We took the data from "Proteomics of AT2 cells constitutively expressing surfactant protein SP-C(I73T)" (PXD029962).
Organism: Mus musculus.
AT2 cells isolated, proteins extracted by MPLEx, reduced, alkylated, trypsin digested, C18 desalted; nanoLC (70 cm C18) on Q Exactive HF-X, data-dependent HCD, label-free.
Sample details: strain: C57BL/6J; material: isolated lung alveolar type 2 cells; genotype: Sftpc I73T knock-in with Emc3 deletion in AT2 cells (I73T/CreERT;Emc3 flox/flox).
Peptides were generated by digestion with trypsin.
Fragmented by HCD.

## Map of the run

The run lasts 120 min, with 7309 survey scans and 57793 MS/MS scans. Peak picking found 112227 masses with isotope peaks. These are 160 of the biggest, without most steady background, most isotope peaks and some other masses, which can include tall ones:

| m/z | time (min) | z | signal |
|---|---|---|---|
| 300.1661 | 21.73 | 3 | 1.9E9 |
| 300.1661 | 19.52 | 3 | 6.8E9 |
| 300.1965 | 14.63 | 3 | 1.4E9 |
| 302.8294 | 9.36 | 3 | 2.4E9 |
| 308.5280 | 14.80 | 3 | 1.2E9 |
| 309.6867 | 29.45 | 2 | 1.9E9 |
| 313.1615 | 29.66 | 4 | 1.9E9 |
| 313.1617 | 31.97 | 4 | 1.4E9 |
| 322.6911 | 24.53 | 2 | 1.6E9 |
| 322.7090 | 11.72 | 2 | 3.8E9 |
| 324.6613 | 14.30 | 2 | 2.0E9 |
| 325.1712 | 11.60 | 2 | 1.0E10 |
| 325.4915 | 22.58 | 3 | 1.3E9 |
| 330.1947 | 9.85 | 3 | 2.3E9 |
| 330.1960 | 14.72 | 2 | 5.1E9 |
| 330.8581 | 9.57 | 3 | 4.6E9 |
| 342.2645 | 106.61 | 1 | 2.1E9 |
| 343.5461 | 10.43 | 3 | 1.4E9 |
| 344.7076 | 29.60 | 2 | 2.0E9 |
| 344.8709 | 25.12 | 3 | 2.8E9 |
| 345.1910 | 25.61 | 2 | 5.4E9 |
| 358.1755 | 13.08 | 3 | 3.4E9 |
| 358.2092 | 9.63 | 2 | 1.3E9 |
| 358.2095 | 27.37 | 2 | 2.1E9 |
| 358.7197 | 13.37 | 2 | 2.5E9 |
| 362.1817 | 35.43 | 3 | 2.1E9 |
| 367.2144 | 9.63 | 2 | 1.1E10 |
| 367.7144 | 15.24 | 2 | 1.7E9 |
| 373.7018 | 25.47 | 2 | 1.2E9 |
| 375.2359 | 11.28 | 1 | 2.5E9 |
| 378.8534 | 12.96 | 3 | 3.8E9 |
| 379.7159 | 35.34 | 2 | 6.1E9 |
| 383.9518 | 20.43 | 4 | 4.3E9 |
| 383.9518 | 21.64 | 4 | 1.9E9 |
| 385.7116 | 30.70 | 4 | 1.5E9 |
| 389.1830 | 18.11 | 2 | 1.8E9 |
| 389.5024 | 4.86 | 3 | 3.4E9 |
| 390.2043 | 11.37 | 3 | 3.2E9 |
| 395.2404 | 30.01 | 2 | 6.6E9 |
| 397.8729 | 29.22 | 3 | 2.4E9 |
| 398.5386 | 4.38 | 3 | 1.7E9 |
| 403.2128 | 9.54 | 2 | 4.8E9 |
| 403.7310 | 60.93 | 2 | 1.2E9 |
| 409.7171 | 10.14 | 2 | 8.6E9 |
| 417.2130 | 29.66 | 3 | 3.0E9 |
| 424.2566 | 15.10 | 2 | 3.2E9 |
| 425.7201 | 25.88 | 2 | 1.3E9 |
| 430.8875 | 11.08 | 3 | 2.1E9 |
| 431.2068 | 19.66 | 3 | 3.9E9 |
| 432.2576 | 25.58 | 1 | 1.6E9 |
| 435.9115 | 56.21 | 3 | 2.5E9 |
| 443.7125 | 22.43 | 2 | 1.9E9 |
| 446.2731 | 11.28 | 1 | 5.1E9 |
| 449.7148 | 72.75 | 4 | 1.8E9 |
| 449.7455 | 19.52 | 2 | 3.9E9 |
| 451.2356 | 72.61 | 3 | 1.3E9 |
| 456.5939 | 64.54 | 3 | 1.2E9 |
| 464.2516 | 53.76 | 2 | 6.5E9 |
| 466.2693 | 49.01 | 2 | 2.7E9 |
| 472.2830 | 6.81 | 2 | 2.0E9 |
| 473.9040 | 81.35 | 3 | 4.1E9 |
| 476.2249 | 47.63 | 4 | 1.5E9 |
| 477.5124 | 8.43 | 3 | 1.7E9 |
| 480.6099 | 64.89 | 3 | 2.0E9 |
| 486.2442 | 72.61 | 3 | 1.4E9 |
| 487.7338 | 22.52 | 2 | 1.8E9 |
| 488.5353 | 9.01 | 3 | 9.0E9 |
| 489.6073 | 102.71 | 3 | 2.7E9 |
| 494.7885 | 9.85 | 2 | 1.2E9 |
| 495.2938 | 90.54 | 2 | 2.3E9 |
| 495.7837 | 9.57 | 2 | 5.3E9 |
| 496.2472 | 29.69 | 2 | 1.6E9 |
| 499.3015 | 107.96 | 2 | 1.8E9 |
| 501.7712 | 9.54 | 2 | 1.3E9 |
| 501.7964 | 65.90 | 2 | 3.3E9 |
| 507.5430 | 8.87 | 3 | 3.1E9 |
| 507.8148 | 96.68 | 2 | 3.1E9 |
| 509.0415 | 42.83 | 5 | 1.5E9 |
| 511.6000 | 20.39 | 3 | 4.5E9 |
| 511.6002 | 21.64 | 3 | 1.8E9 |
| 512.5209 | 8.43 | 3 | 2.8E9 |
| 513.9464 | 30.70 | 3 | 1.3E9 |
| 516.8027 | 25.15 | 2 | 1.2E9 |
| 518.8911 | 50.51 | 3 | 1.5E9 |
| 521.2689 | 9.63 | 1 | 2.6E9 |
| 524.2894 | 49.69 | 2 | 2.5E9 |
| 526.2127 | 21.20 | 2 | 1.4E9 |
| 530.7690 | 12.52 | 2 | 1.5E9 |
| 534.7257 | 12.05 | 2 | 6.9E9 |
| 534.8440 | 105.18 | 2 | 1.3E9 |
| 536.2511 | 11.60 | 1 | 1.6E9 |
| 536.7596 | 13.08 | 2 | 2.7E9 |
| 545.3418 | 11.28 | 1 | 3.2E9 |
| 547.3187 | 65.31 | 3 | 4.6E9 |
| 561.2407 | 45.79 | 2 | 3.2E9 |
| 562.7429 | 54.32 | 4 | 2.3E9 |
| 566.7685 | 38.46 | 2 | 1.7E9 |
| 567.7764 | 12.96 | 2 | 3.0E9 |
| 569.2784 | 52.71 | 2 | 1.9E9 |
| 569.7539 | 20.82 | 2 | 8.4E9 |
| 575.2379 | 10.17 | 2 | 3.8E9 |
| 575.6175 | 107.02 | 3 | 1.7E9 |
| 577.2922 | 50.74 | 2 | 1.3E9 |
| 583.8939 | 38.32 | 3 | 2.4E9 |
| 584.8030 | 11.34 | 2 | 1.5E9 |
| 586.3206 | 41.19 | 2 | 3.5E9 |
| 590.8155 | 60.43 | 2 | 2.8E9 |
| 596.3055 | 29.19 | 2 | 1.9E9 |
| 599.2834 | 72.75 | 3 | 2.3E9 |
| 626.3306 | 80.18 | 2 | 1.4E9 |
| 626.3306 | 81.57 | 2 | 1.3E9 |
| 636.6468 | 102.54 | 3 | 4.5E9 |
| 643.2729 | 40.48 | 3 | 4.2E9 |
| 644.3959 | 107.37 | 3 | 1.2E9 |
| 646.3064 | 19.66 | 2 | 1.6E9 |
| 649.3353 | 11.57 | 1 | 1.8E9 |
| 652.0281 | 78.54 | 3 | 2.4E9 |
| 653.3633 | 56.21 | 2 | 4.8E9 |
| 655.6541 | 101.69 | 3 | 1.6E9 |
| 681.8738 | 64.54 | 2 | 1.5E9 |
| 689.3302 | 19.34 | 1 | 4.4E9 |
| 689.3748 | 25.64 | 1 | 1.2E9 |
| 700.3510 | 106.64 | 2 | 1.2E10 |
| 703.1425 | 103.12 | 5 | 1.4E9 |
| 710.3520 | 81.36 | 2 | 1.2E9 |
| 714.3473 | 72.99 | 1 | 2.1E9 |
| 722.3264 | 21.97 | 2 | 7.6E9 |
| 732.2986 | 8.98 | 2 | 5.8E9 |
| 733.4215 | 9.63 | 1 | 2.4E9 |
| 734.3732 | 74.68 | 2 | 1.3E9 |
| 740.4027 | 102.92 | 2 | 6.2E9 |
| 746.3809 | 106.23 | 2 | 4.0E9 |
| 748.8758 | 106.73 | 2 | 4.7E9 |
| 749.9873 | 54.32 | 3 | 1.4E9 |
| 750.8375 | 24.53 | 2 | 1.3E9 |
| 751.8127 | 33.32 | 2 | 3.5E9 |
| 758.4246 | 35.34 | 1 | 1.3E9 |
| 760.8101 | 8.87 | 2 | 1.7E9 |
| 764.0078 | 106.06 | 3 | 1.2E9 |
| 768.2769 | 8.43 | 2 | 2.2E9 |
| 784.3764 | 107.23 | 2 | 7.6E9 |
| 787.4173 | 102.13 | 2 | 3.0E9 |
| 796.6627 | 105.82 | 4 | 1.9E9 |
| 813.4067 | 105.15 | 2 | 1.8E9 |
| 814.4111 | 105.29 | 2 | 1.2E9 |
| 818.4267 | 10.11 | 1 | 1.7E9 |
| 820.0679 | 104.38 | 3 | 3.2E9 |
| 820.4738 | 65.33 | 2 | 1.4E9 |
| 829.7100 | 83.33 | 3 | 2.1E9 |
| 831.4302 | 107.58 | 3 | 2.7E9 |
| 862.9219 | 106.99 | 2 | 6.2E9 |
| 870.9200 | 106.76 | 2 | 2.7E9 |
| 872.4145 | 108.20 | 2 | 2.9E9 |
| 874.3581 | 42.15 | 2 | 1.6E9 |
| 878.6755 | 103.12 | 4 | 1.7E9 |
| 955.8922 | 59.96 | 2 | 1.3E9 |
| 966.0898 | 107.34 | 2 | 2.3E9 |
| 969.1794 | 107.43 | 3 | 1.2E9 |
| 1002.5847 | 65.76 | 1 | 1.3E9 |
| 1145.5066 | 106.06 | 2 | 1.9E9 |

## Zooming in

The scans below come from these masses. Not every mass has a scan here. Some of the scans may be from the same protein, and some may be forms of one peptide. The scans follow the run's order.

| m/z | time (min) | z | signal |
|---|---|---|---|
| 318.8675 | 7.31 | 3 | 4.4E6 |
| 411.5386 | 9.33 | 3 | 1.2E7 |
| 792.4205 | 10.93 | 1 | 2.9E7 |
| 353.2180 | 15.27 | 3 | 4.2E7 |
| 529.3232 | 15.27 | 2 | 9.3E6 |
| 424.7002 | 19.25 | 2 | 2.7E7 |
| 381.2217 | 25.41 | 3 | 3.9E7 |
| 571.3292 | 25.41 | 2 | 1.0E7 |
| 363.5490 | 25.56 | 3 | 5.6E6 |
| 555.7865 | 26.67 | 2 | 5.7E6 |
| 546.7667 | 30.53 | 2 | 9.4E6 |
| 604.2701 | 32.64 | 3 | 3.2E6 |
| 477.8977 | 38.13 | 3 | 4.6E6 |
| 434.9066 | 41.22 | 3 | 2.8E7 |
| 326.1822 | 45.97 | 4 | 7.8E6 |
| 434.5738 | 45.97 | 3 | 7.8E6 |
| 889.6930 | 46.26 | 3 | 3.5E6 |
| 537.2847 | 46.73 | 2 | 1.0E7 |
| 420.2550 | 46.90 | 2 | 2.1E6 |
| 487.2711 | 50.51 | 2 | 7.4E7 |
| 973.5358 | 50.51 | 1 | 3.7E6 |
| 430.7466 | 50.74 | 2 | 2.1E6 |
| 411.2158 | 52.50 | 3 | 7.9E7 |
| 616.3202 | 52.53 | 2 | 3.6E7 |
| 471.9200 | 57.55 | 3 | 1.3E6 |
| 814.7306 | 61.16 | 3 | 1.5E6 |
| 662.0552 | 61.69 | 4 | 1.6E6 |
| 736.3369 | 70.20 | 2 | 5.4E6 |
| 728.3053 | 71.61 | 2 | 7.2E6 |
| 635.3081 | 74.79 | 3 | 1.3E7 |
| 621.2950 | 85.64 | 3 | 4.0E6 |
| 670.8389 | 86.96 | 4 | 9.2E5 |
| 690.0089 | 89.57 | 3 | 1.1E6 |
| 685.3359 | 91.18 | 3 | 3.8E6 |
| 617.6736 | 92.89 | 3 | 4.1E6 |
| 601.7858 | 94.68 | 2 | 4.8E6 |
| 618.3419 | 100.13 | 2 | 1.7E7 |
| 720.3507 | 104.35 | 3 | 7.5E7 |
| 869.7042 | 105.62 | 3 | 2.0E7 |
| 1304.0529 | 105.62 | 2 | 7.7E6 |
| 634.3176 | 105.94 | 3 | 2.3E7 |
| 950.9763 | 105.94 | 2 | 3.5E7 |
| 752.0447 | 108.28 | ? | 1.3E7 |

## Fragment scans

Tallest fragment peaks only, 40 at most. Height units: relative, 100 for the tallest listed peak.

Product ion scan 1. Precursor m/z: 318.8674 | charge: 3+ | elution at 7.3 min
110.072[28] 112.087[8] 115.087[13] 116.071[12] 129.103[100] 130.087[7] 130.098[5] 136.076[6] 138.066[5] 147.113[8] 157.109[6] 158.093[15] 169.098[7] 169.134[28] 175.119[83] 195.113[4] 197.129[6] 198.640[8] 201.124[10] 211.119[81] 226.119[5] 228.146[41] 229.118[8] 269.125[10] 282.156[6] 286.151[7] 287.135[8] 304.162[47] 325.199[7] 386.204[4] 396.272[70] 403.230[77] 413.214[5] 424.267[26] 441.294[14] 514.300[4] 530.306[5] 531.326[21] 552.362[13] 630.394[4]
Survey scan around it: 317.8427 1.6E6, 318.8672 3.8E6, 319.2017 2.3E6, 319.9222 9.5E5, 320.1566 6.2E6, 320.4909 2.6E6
Sequences that fit:
1. ARPVKVER - 99%
Marked peaks: y1+ at 175.12; y2+ at 304.16; y3+ at 403.23; y4+ at 531.33; y5+ at 630.39; b2+ at 228.15; b3+ at 325.20; b4+ at 424.27; b5+ at 552.36; y1-H2O+ at 157.11; y1-NH3+ at 158.09; y2-H2O+ at 286.15; y2-NH3+ at 287.14; y3-NH3+ at 386.20; y4-NH3+ at 514.30; b2-NH3+ at 211.12; a4+ at 396.27; int(PV-CO) at 169.13; int(PV) at 197.13; int(VE-CO) at 201.12; int(VE) at 229.12; Imm-R-NH3 at 112.09

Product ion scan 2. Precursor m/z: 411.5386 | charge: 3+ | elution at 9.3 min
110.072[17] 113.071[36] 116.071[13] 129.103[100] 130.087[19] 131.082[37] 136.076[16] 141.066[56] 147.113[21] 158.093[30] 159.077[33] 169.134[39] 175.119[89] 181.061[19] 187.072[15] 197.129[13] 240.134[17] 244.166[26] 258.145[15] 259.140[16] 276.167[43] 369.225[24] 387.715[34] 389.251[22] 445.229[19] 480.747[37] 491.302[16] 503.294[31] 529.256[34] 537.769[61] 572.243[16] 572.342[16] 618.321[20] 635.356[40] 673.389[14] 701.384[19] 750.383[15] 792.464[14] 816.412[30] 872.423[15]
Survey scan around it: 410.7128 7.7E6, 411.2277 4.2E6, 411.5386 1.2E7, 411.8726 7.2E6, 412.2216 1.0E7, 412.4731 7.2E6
Sequences that fit:
1. GTNADRDNLTR - 99%
Marked peaks: y1+ at 175.12; y2+ at 276.17; y3+ at 389.25; y4+ at 503.29; y5+ at 618.32; y6++ at 387.72; y7++ at 445.23; y8++ at 480.75; y9++ at 537.77; b2+ at 159.08; y1-NH3+ at 158.09; y2-NH3+ at 259.14; y7-NH3+ at 872.42; y9-NH3++ at 529.26; b2-H2O+ at 141.07; a2+ at 131.08; int(AD) at 187.07

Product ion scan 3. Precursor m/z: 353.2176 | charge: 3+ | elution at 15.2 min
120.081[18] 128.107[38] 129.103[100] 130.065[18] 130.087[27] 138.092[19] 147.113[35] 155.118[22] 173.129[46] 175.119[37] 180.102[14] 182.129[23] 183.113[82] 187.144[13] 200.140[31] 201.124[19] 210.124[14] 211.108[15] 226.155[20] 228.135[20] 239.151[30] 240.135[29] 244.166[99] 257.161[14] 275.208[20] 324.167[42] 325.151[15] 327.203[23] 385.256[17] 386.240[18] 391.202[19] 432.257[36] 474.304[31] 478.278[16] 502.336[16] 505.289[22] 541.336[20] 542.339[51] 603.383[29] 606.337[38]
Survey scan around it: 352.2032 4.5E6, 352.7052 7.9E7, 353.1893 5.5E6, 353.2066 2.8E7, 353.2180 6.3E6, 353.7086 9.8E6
Sequences that fit:
1. QVNITVQKK - 99%
Marked peaks: y1+ at 147.11; y2+ at 275.21; y4+ at 502.34; y5+ at 603.38; b2+ at 228.14; y1-H2O+ at 129.10; y1-NH3+ at 130.09; y3-H2O+ at 385.26; y3-NH3+ at 386.24; b2-H2O+ at 210.12; b2-NH3+ at 211.11; b3-H2O+ at 324.17; b3-NH3+ at 325.15; a2+ at 200.14; int(VNI) at 327.20

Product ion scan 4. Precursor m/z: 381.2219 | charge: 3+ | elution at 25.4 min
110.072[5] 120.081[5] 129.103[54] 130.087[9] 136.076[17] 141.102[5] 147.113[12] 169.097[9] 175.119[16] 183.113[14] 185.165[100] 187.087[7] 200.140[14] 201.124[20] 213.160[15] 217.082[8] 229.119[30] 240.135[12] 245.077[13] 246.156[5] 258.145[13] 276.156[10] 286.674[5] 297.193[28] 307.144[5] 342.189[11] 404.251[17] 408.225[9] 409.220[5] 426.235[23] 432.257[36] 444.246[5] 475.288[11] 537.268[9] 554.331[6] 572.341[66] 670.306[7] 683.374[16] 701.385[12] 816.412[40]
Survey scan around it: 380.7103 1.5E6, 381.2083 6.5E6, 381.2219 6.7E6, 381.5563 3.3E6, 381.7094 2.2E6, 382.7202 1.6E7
Sequences that fit:
1. LVIDEPAKEK - 99%
Marked peaks: y1+ at 147.11; y2+ at 276.16; y3+ at 404.25; y4+ at 475.29; y5+ at 572.34; y5++ at 286.67; y6+ at 701.39; y7+ at 816.41; b2+ at 213.16; y1-H2O+ at 129.10; y1-NH3+ at 130.09; y2-H2O+ at 258.15; y5-H2O+ at 554.33; y6-H2O+ at 683.37; y6-H2O++ at 342.19; a2+ at 185.17; int(PA-CO) at 141.10; int(PA) at 169.10; int(AK) at 200.14; int(ID-CO) at 201.12; int(DE-CO) at 217.08; int(ID) at 229.12; int(DE) at 245.08; int(PAK) at 297.19; int(EPAK) at 426.24

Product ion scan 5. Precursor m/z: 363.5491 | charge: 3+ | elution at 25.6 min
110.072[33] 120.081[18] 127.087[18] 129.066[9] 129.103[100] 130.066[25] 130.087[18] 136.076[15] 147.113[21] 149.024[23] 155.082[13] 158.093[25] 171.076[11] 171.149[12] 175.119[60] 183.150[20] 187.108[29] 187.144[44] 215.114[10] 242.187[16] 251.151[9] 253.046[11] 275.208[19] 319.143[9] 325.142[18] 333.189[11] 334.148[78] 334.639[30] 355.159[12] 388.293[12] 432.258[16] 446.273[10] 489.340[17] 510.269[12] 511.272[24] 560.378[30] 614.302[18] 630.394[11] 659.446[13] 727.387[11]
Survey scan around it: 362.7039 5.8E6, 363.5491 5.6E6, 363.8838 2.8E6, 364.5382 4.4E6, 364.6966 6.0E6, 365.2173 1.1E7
Sequences that fit:
1. NTDVVATLKK - 90%
Marked peaks: y1+ at 147.11; y2+ at 275.21; y3+ at 388.29; y4+ at 489.34; y5+ at 560.38; y6+ at 659.45; y1-H2O+ at 129.10; y1-NH3+ at 130.09

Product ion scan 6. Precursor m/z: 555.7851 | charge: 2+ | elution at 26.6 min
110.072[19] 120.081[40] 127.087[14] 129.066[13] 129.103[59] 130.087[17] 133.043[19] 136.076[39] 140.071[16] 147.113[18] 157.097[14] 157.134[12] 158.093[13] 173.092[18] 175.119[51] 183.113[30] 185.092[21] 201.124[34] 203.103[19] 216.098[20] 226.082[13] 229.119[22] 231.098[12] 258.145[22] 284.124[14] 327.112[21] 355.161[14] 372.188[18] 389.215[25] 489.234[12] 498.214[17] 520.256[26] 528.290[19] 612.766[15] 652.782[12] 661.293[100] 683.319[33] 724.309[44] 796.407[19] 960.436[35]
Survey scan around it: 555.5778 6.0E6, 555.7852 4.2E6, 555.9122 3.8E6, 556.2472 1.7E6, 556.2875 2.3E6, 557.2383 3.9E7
Sequences that fit:
1. VSQLYMNQK - 99%
Marked peaks: y1+ at 147.11; y3+ at 389.22; y4+ at 520.26; y5+ at 683.32; y6+ at 796.41; y1-H2O+ at 129.10; y1-NH3+ at 130.09; y2-NH3+ at 258.15; y3-NH3+ at 372.19; Imm-Y at 136.08

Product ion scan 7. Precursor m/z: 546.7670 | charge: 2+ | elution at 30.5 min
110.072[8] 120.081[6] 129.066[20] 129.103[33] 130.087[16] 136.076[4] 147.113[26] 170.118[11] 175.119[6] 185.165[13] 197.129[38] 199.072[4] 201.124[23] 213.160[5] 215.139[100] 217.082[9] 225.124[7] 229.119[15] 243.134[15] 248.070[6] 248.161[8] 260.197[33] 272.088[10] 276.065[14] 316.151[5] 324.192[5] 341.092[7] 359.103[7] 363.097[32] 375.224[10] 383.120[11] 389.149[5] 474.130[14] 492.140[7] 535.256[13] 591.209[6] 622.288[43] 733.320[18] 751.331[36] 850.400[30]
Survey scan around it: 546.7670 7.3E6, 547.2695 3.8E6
Sequences that fit:
1. EIVESC[+57.0215]DLK - 99%
Marked peaks: y1+ at 147.11; y2+ at 260.20; y3+ at 375.22; y4+ at 535.26; y5+ at 622.29; y6+ at 751.33; y7+ at 850.40; b2+ at 243.13; y1-H2O+ at 129.10; y1-NH3+ at 130.09; y6-H2O+ at 733.32; b2-H2O+ at 225.12; b3-H2O+ at 324.19; a2+ at 215.14; int(IV-CO) at 185.17; int(ES-H2O) at 199.07; int(VE-CO) at 201.12; int(IV) at 213.16; int(ES) at 217.08; int(VE) at 229.12; int(SC[+57.0215]) at 248.07; int(C[+57.0215]D) at 276.07; int(VES) at 316.15; int(SC[+57.0215]D) at 363.10; int(C[+57.0215]DL) at 389.15; int(ESC[+57.0215]D) at 492.14

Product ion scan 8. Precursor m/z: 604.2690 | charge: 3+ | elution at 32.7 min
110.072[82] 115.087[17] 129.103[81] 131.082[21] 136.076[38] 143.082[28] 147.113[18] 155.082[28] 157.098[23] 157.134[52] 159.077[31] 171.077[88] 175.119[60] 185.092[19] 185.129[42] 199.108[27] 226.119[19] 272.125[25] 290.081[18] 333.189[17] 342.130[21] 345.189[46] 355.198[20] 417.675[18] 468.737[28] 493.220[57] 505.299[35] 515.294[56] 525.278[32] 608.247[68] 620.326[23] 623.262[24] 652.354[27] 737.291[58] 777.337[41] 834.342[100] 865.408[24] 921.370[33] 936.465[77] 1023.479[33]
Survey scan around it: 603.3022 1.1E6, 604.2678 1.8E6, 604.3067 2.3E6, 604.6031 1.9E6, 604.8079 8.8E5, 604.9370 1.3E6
Sequences that fit:
1. KNC[+57.0215]GYPGISPEDC[+57.0215]ASR - 99%
Marked peaks: y1+ at 175.12; y3+ at 333.19; y4+ at 493.22; y5+ at 608.25; y6+ at 737.29; y7+ at 834.34; y7++ at 417.68; y8+ at 921.37; b5+ at 623.26; b7+ at 777.34; b2-NH3+ at 226.12; int(PED) at 342.13; int(PGIS) at 355.20; Imm-Y at 136.08
Probably co-isolated: IASANMDGTSLK, charge 2, m/z 604.30; its peaks: y1+ at 147.11; b2+ at 185.13; y5+ at 505.30; y6+ at 620.33; y8+ at 865.41; y10+ at 1023.48

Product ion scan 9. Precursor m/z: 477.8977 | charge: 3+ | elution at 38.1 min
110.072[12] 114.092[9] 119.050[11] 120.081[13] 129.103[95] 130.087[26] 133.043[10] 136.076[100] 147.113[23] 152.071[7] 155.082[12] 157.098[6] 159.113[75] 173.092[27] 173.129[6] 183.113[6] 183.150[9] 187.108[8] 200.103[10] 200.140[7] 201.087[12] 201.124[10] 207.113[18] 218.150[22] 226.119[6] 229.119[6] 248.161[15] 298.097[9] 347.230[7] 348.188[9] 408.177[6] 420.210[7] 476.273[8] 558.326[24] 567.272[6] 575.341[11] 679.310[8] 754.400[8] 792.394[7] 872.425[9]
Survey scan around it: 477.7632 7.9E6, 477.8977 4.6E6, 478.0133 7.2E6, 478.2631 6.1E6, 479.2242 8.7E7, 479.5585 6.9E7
Sequences that fit:
1. SVGVC[+57.0215]HLC[+57.0215]VSDAK - 99%
Marked peaks: y1+ at 147.11; y2+ at 218.15; y4+ at 420.21; y6+ at 679.31; y7+ at 792.39; b2+ at 187.11; y1-H2O+ at 129.10; y1-NH3+ at 130.09; y2-H2O+ at 200.14; y2-NH3+ at 201.12; b3-H2O+ at 226.12; a2+ at 159.11; Imm-H at 110.07; Imm-C(cam) at 133.04

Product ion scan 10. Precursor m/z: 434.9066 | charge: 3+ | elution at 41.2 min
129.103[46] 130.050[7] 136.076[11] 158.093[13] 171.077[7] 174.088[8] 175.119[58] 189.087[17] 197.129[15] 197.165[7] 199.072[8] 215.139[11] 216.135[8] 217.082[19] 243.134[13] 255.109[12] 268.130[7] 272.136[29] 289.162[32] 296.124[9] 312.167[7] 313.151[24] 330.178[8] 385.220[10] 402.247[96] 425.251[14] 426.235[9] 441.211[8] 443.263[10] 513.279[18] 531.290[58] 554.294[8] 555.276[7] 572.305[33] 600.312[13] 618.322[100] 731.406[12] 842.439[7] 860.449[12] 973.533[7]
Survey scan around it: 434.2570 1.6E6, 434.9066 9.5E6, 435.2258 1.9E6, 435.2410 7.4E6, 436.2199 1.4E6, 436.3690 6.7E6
Sequences that fit:
1. NSKIEISELNR - 99%
Marked peaks: y1+ at 175.12; y2+ at 289.16; y3+ at 402.25; y4+ at 531.29; y5+ at 618.32; y6+ at 731.41; y7+ at 860.45; y8+ at 973.53; b3+ at 330.18; b4+ at 443.26; b5+ at 572.31; y1-NH3+ at 158.09; y2-NH3+ at 272.14; y3-NH3+ at 385.22; y4-H2O+ at 513.28; y5-H2O+ at 600.31; y7-H2O+ at 842.44; b3-H2O+ at 312.17; b3-NH3+ at 313.15; b4-H2O+ at 425.25; b4-NH3+ at 426.24; b5-H2O+ at 554.29; b5-NH3+ at 555.28; a2+ at 174.09; int(SE-CO) at 189.09; int(SE-H2O) at 199.07; int(IE-CO) at 215.14; int(SK) at 216.14; int(SE) at 217.08; int(IE) at 243.13

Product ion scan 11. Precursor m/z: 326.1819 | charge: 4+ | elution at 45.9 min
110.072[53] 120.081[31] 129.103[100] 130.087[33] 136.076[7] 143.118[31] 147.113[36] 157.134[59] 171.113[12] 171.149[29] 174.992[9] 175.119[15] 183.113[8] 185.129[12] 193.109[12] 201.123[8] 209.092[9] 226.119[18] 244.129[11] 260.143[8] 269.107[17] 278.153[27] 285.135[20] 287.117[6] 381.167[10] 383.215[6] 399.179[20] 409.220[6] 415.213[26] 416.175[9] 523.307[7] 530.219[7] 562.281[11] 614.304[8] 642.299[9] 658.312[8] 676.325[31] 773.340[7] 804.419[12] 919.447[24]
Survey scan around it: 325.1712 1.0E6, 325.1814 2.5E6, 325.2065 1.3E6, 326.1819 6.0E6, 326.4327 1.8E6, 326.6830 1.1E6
Sequences that fit:
1. VVALDKNFHMK - 99%
Marked peaks: y1+ at 147.11; y2+ at 278.15; y3+ at 415.21; y4+ at 562.28; y5+ at 676.33; y6+ at 804.42; y7+ at 919.45; y1-H2O+ at 129.10; y1-NH3+ at 130.09; y2-H2O+ at 260.14; a2+ at 171.15; int(VA-CO) at 143.12; int(AL-CO) at 157.13; int(VA) at 171.11; int(AL) at 185.13; int(DK) at 244.13; int(HM) at 269.11; int(FH) at 285.14; int(NFH) at 399.18; int(FHM) at 416.18; int(NFHM) at 530.22; Imm-H at 110.07; Imm-F at 120.08

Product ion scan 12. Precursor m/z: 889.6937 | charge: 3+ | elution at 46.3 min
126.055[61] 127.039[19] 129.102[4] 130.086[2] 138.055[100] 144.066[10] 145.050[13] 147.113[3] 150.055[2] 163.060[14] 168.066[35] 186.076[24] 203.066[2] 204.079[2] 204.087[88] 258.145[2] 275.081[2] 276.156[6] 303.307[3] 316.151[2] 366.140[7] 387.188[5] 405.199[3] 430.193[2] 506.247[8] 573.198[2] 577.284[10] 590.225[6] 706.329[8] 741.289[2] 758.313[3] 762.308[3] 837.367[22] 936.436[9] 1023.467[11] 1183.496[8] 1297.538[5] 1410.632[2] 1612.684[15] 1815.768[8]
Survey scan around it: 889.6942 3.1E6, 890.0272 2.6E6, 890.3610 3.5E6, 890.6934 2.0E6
Sequences that fit:
1. SDIN[+1054.3700]C[+57.0215]SVMEATEEK - 90%
Marked peaks: y1+ at 147.11; y2+ at 276.16; y3+ at 405.20; y4+ at 506.25; y5+ at 577.28; y6+ at 706.33; y7+ at 837.37; y8+ at 936.44; y9+ at 1023.47; y10+ at 1183.50; y11+ at 1297.54; y12+ at 1410.63; b2+ at 203.07; b3+ at 316.15; b4+ at 430.19; b5+ at 590.23; y1-H2O+ at 129.10; y1-NH3+ at 130.09; y2-H2O+ at 258.15; y3-H2O+ at 387.19; b5-NH3+ at 573.20; b7-H2O+ at 758.31; HexNAc fragment at 138.06; HexNAc fragment at 144.07; HexNAc-2H2O at 168.07; HexNAc-H2O at 186.08; HexNAc at 204.09; HexHexNAc at 366.14; Y0+ at 1612.68; Y1+ at 1815.77; int(NC[+57.0215]) at 275.08

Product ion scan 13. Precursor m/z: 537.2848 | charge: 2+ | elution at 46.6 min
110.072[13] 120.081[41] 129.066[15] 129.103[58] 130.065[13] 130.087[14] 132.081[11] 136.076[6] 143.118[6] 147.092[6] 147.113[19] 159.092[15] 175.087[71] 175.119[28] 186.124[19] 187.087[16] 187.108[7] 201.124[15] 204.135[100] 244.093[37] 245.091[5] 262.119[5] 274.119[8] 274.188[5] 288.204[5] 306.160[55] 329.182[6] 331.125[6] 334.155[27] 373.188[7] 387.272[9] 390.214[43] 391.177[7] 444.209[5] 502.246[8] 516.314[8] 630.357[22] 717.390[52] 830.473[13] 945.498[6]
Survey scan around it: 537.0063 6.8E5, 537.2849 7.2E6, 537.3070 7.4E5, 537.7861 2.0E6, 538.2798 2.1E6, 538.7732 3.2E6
Sequences that fit:
1. AGDLSNELVR - 99%
Marked peaks: y1+ at 175.12; y2+ at 274.19; y3+ at 387.27; y4+ at 516.31; y5+ at 630.36; y6+ at 717.39; y7+ at 830.47; y8+ at 945.50; b2+ at 129.07; b3+ at 244.09; b5+ at 444.21; int(SNE) at 331.13

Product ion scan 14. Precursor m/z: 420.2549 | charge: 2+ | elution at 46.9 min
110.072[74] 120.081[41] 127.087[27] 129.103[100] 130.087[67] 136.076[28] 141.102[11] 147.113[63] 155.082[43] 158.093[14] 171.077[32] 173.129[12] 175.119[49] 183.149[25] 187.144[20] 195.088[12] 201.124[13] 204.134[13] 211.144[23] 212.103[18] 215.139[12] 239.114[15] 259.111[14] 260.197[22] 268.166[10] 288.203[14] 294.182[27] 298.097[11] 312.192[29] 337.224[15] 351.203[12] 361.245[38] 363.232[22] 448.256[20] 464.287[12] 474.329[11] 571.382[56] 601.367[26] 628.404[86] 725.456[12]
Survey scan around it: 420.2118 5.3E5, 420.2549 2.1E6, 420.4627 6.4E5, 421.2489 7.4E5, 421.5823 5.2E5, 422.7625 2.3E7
Sequences that fit:
1. GGPGPLTLK - 99%
Marked peaks: y1+ at 147.11; y2+ at 260.20; y3+ at 361.25; y4+ at 474.33; y5+ at 571.38; y6+ at 628.40; y7+ at 725.46; y7++ at 363.23; b3+ at 212.10; y1-H2O+ at 129.10; y1-NH3+ at 130.09; int(GPL) at 268.17; int(PLT-H2O) at 294.18; int(PLT) at 312.19

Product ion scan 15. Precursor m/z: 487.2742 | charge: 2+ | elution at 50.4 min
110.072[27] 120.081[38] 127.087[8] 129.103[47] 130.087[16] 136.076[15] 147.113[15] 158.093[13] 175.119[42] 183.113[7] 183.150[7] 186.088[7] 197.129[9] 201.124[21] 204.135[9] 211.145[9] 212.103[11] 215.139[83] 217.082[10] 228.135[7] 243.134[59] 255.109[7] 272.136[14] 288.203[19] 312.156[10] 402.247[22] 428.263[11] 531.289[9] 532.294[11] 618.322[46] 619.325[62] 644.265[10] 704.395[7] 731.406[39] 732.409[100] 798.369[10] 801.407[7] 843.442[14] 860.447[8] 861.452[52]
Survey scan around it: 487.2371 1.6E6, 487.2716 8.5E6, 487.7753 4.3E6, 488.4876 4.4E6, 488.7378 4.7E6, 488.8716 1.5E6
Compared with scan 10, this peptide measures about 329.16 Da lighter. Recurring here: scan 10's y1+, y3+, y4+, y5+, y6+ and y7+. Moved by the same mass: scan 10's b5+ to 243.13 (b2+ here).
Sequences that fit:
1. IEISELNR - 90%
Marked peaks: y1+ at 175.12; y3+ at 402.25; y4+ at 531.29; y5+ at 618.32; y6+ at 731.41; y7+ at 860.45; b2+ at 243.13; y1-NH3+ at 158.09; y2-NH3+ at 272.14; a2+ at 215.14

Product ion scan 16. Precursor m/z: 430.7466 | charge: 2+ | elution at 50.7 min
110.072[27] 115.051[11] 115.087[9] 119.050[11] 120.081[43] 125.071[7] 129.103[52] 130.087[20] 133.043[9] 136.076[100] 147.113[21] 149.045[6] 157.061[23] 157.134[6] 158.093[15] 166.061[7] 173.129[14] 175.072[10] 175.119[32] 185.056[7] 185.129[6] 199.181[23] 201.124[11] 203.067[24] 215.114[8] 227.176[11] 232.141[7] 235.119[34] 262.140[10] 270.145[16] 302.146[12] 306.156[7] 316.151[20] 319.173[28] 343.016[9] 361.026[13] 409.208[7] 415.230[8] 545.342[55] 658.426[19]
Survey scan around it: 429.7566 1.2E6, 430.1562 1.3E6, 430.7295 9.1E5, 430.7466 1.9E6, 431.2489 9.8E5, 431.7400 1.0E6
Sequences that fit:
1. SDLLLSGR - 85%
2. something else - 15%
Marked peaks: y1+ at 175.12; y2+ at 232.14; y3+ at 319.17; y5+ at 545.34; y6+ at 658.43; b2+ at 203.07; b3+ at 316.15; y1-NH3+ at 158.09; y2-NH3+ at 215.11; y3-NH3+ at 302.15; y4-NH3+ at 415.23; b2-H2O+ at 185.06; a2+ at 175.07

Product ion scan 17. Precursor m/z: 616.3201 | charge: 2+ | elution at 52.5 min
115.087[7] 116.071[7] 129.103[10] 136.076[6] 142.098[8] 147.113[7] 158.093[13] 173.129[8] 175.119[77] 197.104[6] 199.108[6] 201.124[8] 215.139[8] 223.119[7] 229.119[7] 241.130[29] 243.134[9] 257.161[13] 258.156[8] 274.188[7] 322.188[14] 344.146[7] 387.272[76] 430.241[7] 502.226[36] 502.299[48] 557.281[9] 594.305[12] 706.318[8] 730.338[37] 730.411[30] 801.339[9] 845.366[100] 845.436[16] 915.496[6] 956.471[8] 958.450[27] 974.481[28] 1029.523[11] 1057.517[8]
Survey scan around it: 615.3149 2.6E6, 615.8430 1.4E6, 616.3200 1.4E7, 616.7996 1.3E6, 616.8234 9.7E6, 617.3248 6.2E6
Sequences that fit:
1. TREDLDDLVR - 99%
Marked peaks: y1+ at 175.12; y2+ at 274.19; y3+ at 387.27; y4+ at 502.30; y6+ at 730.41; y7+ at 845.44; y8+ at 974.48; b2+ at 258.16; b4+ at 502.23; b6+ at 730.34; b7+ at 845.37; b8+ at 958.45; b9+ at 1057.52; y1-NH3+ at 158.09; y2-NH3+ at 257.16; y8-H2O+ at 956.47; y9-NH3++ at 557.28; b2-NH3+ at 241.13; a9+ at 1029.52; int(DL-CO) at 201.12; int(DL) at 229.12; int(DLD) at 344.15

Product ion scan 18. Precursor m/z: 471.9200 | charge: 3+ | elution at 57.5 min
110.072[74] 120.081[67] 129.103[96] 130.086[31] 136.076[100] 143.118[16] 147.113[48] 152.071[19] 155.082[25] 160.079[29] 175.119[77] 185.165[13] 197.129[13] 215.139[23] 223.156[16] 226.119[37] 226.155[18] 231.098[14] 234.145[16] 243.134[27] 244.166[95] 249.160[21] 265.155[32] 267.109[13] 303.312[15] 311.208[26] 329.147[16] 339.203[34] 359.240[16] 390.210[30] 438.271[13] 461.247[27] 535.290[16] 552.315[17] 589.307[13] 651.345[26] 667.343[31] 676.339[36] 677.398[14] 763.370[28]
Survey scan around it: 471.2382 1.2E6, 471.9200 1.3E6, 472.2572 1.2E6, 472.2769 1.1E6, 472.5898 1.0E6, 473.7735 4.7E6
Sequences that fit:
1. PGAIVNVSSQASQR - 99%
Marked peaks: y1+ at 175.12; y3+ at 390.21; y4+ at 461.25; y5+ at 589.31; y6+ at 676.34; y7+ at 763.37; b2+ at 155.08; b3+ at 226.12; b4+ at 339.20; b5+ at 438.27; b6+ at 552.32; b6-NH3+ at 535.29; a4+ at 311.21

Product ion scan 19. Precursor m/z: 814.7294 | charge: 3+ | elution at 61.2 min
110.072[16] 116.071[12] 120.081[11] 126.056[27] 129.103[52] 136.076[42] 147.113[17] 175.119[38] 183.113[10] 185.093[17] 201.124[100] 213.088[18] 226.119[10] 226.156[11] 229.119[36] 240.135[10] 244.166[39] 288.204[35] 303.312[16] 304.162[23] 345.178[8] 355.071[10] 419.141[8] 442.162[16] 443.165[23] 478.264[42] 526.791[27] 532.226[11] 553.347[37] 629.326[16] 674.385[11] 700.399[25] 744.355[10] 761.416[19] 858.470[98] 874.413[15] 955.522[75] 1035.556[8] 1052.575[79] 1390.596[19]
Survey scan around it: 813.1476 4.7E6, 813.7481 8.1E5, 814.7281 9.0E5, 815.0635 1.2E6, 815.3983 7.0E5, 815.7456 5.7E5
Sequences that fit:
1. DLSDTDKVGDGATDPPPSSAVELR - 90%
Marked peaks: y1+ at 175.12; y2+ at 288.20; y6+ at 674.39; y7+ at 761.42; y8+ at 858.47; y9+ at 955.52; y9++ at 478.26; y10+ at 1052.58; y10++ at 526.79; b2+ at 229.12; b5+ at 532.23; b8+ at 874.41; b14+ at 1390.60; y10-NH3+ at 1035.56; a2+ at 201.12; int(PS) at 185.09; int(DP) at 213.09; int(TDK) at 345.18; int(SDTD) at 419.14

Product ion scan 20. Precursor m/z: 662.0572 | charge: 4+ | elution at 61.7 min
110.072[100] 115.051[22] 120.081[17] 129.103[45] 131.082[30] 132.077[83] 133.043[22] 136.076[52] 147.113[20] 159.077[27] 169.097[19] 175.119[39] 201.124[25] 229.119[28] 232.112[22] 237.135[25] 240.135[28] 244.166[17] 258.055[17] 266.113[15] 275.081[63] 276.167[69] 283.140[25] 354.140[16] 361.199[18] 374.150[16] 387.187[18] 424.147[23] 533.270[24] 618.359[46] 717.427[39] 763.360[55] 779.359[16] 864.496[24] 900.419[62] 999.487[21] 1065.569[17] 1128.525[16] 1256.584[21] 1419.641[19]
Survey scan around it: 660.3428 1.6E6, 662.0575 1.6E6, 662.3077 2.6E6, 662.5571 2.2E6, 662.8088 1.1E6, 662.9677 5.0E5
Sequences that fit:
1. NC[+57.0215]VSALDLSEHYQEVHTEQETR - 99%
Marked peaks: y1+ at 175.12; y2+ at 276.17; y4+ at 533.27; y6+ at 763.36; y7+ at 900.42; y8+ at 999.49; y9+ at 1128.53; y10+ at 1256.58; y11+ at 1419.64; b2+ at 275.08; b3+ at 374.15; b2-NH3+ at 258.06; int(SA-CO) at 131.08; int(SA) at 159.08; int(LS) at 201.12; int(LD) at 229.12; int(VH) at 237.14; int(SEH) at 354.14; int(SALD) at 387.19; Imm-H at 110.07; Imm-C(cam) at 133.04; Imm-Y at 136.08

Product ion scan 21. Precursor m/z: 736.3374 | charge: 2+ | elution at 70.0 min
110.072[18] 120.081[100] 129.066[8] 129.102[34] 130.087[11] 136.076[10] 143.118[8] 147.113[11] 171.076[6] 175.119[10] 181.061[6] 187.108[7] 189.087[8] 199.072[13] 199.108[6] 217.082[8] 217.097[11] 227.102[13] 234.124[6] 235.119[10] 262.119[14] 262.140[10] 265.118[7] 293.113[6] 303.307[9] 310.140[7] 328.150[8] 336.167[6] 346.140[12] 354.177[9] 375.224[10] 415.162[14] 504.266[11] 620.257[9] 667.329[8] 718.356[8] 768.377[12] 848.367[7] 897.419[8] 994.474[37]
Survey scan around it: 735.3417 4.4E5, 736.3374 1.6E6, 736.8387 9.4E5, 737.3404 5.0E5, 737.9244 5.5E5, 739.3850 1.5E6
Sequences that fit:
1. ESFNPETYELDK - 99%
Marked peaks: y1+ at 147.11; y2+ at 262.14; y3+ at 375.22; y4+ at 504.27; y5+ at 667.33; y6+ at 768.38; y7+ at 897.42; y8+ at 994.47; b2+ at 217.08; y1-H2O+ at 129.10; y1-NH3+ at 130.09; b2-H2O+ at 199.07; b3-H2O+ at 346.14; a2+ at 189.09; int(PE-CO) at 199.11; int(PE) at 227.10; int(FN-CO) at 234.12; int(FN) at 262.12; int(TY) at 265.12; int(YE) at 293.11; int(PET-H2O) at 310.14; int(PET) at 328.15; int(PETYE) at 620.26; Imm-F at 120.08; Imm-Y at 136.08

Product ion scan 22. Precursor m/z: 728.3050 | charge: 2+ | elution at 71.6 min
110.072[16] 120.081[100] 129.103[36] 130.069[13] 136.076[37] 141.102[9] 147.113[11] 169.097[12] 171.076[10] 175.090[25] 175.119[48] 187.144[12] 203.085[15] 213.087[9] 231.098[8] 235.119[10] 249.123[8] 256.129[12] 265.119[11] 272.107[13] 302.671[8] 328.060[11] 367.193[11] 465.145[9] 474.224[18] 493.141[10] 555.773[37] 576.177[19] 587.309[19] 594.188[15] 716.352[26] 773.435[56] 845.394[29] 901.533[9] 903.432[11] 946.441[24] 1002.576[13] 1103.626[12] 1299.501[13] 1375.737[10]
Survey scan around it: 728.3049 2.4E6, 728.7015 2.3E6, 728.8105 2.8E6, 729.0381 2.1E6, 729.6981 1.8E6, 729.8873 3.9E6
Sequences that fit:
1. C[+39.9949]SDFTEEIC[+57.0215]RR - 70%
2. something else - 30%
Marked peaks: y1+ at 175.12; y5++ at 367.19; y8++ at 555.77; b4+ at 493.14; b5+ at 594.19; y3-NH3+ at 474.22; y4-NH3+ at 587.31; y5-NH3+ at 716.35; y6-NH3+ at 845.39; y7-NH3+ at 946.44; b3-H2O+ at 328.06; b5-H2O+ at 576.18; a4+ at 465.15; int(TE-H2O) at 213.09; int(TE) at 231.10; int(FT) at 249.12; Imm-F at 120.08

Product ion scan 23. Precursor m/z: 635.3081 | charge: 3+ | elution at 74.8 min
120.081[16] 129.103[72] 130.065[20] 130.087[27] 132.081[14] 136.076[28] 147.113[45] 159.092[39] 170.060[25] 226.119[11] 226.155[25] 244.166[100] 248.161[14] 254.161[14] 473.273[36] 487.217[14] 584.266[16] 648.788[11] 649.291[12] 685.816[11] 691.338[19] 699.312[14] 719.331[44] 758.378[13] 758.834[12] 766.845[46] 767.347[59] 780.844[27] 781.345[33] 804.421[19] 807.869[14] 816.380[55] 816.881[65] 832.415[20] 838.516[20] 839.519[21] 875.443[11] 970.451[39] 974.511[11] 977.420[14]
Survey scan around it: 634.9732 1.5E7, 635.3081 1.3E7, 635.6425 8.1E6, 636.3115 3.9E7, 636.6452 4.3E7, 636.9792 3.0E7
Sequences that fit:
1. KNAIPSDSEADSDTEVPK picked at isotope +1 - 60%
2. something else - 40%
Marked peaks: y1+ at 147.11; y2+ at 244.17; b15++ at 780.84; y1-H2O+ at 129.10; y1-NH3+ at 130.09; y2-H2O+ at 226.16; b2-NH3+ at 226.12; b15++ isotope at 781.35

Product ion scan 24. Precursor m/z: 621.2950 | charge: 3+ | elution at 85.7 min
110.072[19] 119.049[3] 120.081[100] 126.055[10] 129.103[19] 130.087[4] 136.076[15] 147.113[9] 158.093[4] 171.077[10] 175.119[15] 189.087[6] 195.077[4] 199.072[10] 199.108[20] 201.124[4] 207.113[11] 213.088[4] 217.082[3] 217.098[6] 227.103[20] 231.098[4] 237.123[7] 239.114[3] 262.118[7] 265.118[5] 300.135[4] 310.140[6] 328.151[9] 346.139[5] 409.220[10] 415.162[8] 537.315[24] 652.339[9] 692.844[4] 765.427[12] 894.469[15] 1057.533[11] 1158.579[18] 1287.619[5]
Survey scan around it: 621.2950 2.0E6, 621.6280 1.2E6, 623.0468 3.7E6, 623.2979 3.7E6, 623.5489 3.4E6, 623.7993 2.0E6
Compared with scan 21, the neutral mass is about 390.20 Da heavier. The peaks in common include scan 21's b2+. Moved by the same mass: that scan's y1+ to 537.32 (y4+ here), y2+ to 652.34 (y5+ here), y3+ to 765.43 (y6+ here), y4+ to 894.47 (y7+ here), y5+ to 1057.53 (y8+ here).
Sequences that fit:
1. ESFNPETYELDKSFR - 99%
Marked peaks: y1+ at 175.12; y3+ at 409.22; y4+ at 537.32; y5+ at 652.34; y6+ at 765.43; y7+ at 894.47; y8+ at 1057.53; y9+ at 1158.58; y10+ at 1287.62; y11++ at 692.84; b2+ at 217.08; y1-NH3+ at 158.09; b2-H2O+ at 199.07; b3-H2O+ at 346.14; a2+ at 189.09; int(PE-CO) at 199.11; int(ET-H2O) at 213.09; int(PE) at 227.10; int(ET) at 231.10; int(TY-CO) at 237.12; int(FN) at 262.12; int(TY) at 265.12; int(PET-H2O) at 310.14; int(PET) at 328.15; Imm-F at 120.08; Imm-Y at 136.08

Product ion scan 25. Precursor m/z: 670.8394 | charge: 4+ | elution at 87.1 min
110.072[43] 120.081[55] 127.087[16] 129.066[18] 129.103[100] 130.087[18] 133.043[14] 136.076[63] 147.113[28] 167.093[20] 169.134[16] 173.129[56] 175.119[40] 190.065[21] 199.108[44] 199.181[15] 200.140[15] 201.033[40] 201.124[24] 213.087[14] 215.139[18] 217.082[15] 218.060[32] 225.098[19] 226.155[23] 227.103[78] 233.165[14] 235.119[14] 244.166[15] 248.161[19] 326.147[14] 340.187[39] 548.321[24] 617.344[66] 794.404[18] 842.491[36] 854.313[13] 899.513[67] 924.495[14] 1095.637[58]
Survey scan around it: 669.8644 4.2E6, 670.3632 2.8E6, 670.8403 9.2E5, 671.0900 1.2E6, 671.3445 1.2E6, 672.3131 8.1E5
Sequences that fit:
1. GC[+57.0215]PEIISHTVGMSESPVGPKPTMLR - 90%
Marked peaks: y1+ at 175.12; y5+ at 617.34; y7+ at 842.49; y8+ at 899.51; y10+ at 1095.64; y10++ at 548.32; b2+ at 218.06; a2+ at 190.07; int(SHT) at 326.15; int(PEI) at 340.19; Imm-H at 110.07; Imm-C(cam) at 133.04

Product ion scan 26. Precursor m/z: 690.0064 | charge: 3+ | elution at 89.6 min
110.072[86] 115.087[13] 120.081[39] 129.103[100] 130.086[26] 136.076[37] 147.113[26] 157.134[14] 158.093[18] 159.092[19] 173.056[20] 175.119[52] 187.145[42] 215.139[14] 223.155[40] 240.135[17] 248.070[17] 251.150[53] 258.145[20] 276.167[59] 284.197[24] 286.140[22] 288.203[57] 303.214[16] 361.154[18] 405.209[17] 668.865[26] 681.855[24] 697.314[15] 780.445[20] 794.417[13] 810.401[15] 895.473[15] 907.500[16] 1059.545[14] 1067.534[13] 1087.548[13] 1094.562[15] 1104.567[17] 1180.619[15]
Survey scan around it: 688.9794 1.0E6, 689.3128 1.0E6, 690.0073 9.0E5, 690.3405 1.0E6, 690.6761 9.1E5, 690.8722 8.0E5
Sequences that fit:
1. HLAGEVAKEWQELDDAEK - 60%
2. something else - 40%
Marked peaks: y1+ at 147.11; b2+ at 251.15; y1-H2O+ at 129.10; y1-NH3+ at 130.09; y2-H2O+ at 258.15; b10-NH3+ at 1104.57; a2+ at 223.16; int(GEV) at 286.14; Imm-H at 110.07; Imm-W at 159.09

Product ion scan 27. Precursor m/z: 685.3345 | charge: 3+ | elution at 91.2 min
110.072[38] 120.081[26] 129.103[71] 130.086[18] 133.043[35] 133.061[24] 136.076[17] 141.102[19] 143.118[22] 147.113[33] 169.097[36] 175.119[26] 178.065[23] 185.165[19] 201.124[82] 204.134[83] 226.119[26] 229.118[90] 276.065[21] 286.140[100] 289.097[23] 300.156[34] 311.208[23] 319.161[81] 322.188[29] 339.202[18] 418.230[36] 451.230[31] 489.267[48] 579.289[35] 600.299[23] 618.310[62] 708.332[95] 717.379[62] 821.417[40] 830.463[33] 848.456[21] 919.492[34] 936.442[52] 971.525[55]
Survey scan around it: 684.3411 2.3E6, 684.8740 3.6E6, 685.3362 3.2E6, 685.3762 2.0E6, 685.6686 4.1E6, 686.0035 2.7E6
Sequences that fit:
1. ALHEQEIDC[+57.0215]QLVEAVDGK - 99%
Marked peaks: y1+ at 147.11; y2+ at 204.13; y3+ at 319.16; y4+ at 418.23; y5+ at 489.27; y6+ at 618.31; y7+ at 717.38; y8+ at 830.46; b3+ at 322.19; b4+ at 451.23; b4++ at 226.12; b5+ at 579.29; b6+ at 708.33; b7+ at 821.42; b8+ at 936.44; y1-H2O+ at 129.10; y1-NH3+ at 130.09; y6-H2O+ at 600.30; int(ID-CO) at 201.12; int(ID) at 229.12; int(DC[+57.0215]) at 276.07; int(AVD) at 286.14; int(C[+57.0215]Q) at 289.10; int(VEA) at 300.16; Imm-H at 110.07; Imm-C(cam) at 133.04

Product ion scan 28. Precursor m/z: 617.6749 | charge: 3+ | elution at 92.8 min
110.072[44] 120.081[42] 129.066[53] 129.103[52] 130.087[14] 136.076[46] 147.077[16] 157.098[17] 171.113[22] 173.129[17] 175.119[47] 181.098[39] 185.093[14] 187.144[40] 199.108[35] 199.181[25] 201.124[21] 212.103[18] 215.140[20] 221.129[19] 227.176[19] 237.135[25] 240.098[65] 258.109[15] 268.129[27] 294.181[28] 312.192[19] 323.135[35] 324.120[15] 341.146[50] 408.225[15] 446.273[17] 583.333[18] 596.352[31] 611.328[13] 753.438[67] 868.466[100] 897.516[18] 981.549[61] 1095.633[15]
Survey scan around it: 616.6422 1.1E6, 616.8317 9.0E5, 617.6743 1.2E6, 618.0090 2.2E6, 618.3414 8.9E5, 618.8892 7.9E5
Sequences that fit:
1. EQTLSPTIIN[+0.9840]GLHSIAR - 90%
Marked peaks: y1+ at 175.12; y4+ at 446.27; y5+ at 583.33; y7+ at 753.44; y8+ at 868.47; y9+ at 981.55; b2+ at 258.11; b2-H2O+ at 240.10; b3-H2O+ at 341.15; int(PTI-H2O) at 294.18; int(PTI) at 312.19; Imm-H at 110.07

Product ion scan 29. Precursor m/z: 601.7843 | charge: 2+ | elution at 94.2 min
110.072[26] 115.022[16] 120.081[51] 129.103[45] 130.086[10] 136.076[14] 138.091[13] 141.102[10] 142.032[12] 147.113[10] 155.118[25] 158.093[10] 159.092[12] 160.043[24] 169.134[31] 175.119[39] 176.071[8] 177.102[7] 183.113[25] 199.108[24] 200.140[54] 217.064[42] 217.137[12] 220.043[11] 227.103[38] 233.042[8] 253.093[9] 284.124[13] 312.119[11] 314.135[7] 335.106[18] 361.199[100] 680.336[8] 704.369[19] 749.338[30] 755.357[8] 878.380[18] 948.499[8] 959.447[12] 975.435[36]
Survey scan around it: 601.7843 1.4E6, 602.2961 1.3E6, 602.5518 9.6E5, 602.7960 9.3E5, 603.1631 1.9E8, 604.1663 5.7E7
Sequences that fit:
1. NLPESWDWR - 99%
Marked peaks: y1+ at 175.12; y2+ at 361.20; y5+ at 749.34; y6+ at 878.38; y7+ at 975.44; y1-NH3+ at 158.09; a2+ at 200.14; int(PES) at 314.14; Imm-W at 159.09

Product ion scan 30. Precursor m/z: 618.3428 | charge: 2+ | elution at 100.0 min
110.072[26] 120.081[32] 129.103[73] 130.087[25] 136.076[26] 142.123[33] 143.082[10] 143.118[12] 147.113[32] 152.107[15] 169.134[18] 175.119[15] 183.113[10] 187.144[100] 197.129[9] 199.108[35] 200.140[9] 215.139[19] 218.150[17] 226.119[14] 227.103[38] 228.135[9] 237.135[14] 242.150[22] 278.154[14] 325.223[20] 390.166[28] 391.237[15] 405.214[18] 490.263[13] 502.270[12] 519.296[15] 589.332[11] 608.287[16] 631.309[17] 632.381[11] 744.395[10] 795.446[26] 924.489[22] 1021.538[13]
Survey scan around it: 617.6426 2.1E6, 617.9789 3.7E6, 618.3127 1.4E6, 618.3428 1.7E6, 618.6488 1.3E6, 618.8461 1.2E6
Sequences that fit:
1. LTPEYLQLMK - 99%
Marked peaks: y1+ at 147.11; y2+ at 278.15; y3+ at 391.24; y4+ at 519.30; y5+ at 632.38; y6+ at 795.45; y7+ at 924.49; y8+ at 1021.54; b2+ at 215.14; y1-H2O+ at 129.10; y1-NH3+ at 130.09; y4-NH3+ at 502.27; b2-H2O+ at 197.13; a2+ at 187.14; int(PEY) at 390.17; int(YLQ) at 405.21; int(PEYLQ) at 631.31; int(PEYLQL) at 744.40; Imm-Y at 136.08

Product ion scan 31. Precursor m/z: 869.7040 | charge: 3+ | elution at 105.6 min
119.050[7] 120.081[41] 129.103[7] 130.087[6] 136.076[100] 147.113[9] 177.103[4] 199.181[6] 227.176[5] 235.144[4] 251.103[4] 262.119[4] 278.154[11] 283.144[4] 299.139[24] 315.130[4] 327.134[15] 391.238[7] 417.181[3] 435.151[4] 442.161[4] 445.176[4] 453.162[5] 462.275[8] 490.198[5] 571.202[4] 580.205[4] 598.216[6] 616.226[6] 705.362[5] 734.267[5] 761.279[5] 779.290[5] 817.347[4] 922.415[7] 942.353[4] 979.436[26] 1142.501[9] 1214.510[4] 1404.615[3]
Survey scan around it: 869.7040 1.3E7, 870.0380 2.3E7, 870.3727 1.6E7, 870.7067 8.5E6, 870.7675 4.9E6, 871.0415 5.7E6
Sequences that fit:
1. YYSSDYYYVGGFYGGC[+57.0215]NEALMK - 99%
Marked peaks: y1+ at 147.11; y2+ at 278.15; y3+ at 391.24; y4+ at 462.28; y6+ at 705.36; y8+ at 922.42; y9+ at 979.44; y10+ at 1142.50; b2+ at 327.13; b5+ at 616.23; b6+ at 779.29; b7+ at 942.35; y1-H2O+ at 129.10; y1-NH3+ at 130.09; b5-H2O+ at 598.22; b6-H2O+ at 761.28; a2+ at 299.14; int(YS) at 251.10; int(GGF) at 262.12; int(NEA) at 315.13; int(DYY) at 442.16; int(YSSD) at 453.16; int(YYY) at 490.20; Imm-F at 120.08; Imm-Y at 136.08

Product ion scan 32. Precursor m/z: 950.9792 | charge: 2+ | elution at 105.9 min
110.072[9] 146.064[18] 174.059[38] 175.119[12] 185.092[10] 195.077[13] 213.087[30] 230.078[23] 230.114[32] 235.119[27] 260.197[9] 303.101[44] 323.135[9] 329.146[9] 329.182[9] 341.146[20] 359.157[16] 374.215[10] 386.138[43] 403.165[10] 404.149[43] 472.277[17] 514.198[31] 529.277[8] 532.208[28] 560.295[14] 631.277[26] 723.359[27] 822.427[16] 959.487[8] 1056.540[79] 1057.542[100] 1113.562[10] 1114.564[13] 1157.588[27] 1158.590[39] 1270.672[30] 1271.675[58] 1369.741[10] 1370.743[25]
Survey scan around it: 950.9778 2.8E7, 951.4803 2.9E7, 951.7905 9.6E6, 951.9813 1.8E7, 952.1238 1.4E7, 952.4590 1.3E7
Sequences that fit:
1. [+42.0106]-METQVLTPHVYWAQR - 99%
Marked peaks: y1+ at 175.12; y3+ at 374.22; y4+ at 560.30; y5+ at 723.36; y6+ at 822.43; y7+ at 959.49; y8+ at 1056.54; y9+ at 1157.59; y10+ at 1270.67; y11+ at 1369.74; b1+ at 174.06; b2+ at 303.10; b3+ at 404.15; b4+ at 532.21; b5+ at 631.28; b3-H2O+ at 386.14; b4-H2O+ at 514.20; a1+ at 146.06; int(TQ) at 230.11; int(PH) at 235.12; int(TQV) at 329.18; int(ETQ-H2O) at 341.15; int(ETQ) at 359.16; Imm-H at 110.07; y8+ isotope at 1057.54

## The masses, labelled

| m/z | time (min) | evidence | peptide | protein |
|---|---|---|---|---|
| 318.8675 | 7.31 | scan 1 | ARPVKVER | Hdgfl2 |
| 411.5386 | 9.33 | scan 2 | GTNADRDNLTR | Casp6 |
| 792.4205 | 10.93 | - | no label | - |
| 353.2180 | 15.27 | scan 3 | QVNITVQKK | Hacd3 |
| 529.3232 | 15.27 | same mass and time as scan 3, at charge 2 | QVNITVQKK | Hacd3 |
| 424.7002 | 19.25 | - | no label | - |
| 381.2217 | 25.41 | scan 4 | LVIDEPAKEK | Hdgf |
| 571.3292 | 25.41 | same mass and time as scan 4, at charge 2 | LVIDEPAKEK | Hdgf |
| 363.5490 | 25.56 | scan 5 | NTDVVATLKK | Hdgfl2 |
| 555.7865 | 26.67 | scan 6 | VSQLYMNQK | Pygl |
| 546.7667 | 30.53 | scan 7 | EIVESC[+57.0215]DLK | Sec31a |
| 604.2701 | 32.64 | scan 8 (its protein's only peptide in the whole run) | KNC[+57.0215]GYPGISPEDC[+57.0215]ASR | Tff2 (rests on one peptide) |
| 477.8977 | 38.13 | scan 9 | SVGVC[+57.0215]HLC[+57.0215]VSDAK | Akap13 |
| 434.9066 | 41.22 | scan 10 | NSKIEISELNR | KRT1 of Homo sapiens (or a close relative), a contaminant |
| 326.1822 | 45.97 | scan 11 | VVALDKNFHMK | Zyx |
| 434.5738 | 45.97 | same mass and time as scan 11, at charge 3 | VVALDKNFHMK | Zyx |
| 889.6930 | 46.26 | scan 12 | SDIN[+1054.3700]C[+57.0215]SVMEATEEK | Ctsc |
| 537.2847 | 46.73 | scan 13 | AGDLSNELVR | Tns3 |
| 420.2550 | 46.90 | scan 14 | GGPGPLTLK | Zyx |
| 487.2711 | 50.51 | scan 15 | IEISELNR | KRT1 of Homo sapiens (or a close relative), a contaminant |
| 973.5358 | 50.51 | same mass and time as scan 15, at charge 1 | IEISELNR | KRT1 of Homo sapiens (or a close relative), a contaminant |
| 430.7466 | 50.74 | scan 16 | SDLLLSGR | Prmt5 |
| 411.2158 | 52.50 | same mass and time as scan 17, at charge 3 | TREDLDDLVR | Dcxr |
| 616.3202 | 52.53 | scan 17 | TREDLDDLVR | Dcxr |
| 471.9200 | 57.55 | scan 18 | PGAIVNVSSQASQR | Dcxr |
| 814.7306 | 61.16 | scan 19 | DLSDTDKVGDGATDPPPSSAVELR | Akap13 |
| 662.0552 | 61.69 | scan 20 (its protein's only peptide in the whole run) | NC[+57.0215]VSALDLSEHYQEVHTEQETR | Eea1 (rests on one peptide) |
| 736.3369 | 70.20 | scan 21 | ESFNPETYELDK | Sephs1 |
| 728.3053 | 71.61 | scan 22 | C[+39.9949]SDFTEEIC[+57.0215]RR (uncertain) | Idh3a, if the peptide is right |
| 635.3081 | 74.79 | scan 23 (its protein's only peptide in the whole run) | KNAIPSDSEADSDTEVPK picked at isotope +1 (uncertain) | Leo1, if the peptide is right (rests on one peptide) |
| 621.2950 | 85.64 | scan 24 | ESFNPETYELDKSFR | Sephs1 |
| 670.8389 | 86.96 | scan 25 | GC[+57.0215]PEIISHTVGMSESPVGPKPTMLR | Tns3 |
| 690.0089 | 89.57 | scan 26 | HLAGEVAKEWQELDDAEK (uncertain) | Psmd2, if the peptide is right |
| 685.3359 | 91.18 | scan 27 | ALHEQEIDC[+57.0215]QLVEAVDGK | Colgalt1 |
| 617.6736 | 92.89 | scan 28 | EQTLSPTIIN[+0.9840]GLHSIAR | Sec31a |
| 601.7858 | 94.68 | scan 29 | NLPESWDWR | Ctsc |
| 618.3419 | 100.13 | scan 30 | LTPEYLQLMK | Erlin2 |
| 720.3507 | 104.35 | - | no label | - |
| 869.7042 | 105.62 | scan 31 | YYSSDYYYVGGFYGGC[+57.0215]NEALMK | Ctsc |
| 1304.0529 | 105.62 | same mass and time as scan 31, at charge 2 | YYSSDYYYVGGFYGGC[+57.0215]NEALMK | Ctsc |
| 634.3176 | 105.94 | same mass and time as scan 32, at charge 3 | [+42.0106]-METQVLTPHVYWAQR | Hacd3 |
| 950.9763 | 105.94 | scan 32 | [+42.0106]-METQVLTPHVYWAQR | Hacd3 |
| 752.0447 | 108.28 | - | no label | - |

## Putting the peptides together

- Scans 1 and 5: 2 peptides of Hepatoma-derived growth factor-related protein 2 (Hdgfl2, Q3UMU9). These scans cover residues 438-445 and 512-521 of its 669 residues.
- Scans 3 and 32: 2 peptides of Very-long-chain (3R)-3-hydroxyacyl-CoA dehydratase 3 (Hacd3, Q8K2C9). These scans cover residues 1-15 and 77-85 of its 362 residues.
- Scans 7 and 28: 2 peptides of Protein transport protein Sec31A (Sec31a, Q3UPL0). These scans cover residues 638-646 and 1169-1185 of its 1230 residues.
- Scans 9 and 19: 2 peptides of A-kinase anchor protein 13 (Akap13, E9Q394). These scans cover residues 722-734 and 826-849 of its 2776 residues.
- Scans 10 and 15: 2 peptides of Keratin, type II cytoskeletal 1 (KRT1, P04264, Homo sapiens), a common contaminant. These scans cover residues 393-403 of its 644 residues.
- Scans 11 and 14: 2 peptides of Zyxin (Zyx, Q62523). These scans cover residues 338-346 and 515-525 of its 564 residues.
- Scans 12, 29 and 31: 3 peptides of Dipeptidyl peptidase 1 (Ctsc, P97821). These scans cover residues 50-63, 229-237 and 339-360 of its 462 residues.
- Scans 13 and 25: 2 peptides of Tensin-3 (Tns3, Q5SSZ5). These scans cover residues 880-904 and 1221-1230 of its 1440 residues.
- Scans 17 and 18: 2 peptides of L-xylulose reductase (Dcxr, Q91X52). These scans cover residues 40-49 and 128-141 of its 244 residues.
- Scans 21 and 24: 2 peptides of Selenide, water dikinase 1 (Sephs1, Q8BH69). These scans cover residues 5-19 of its 392 residues.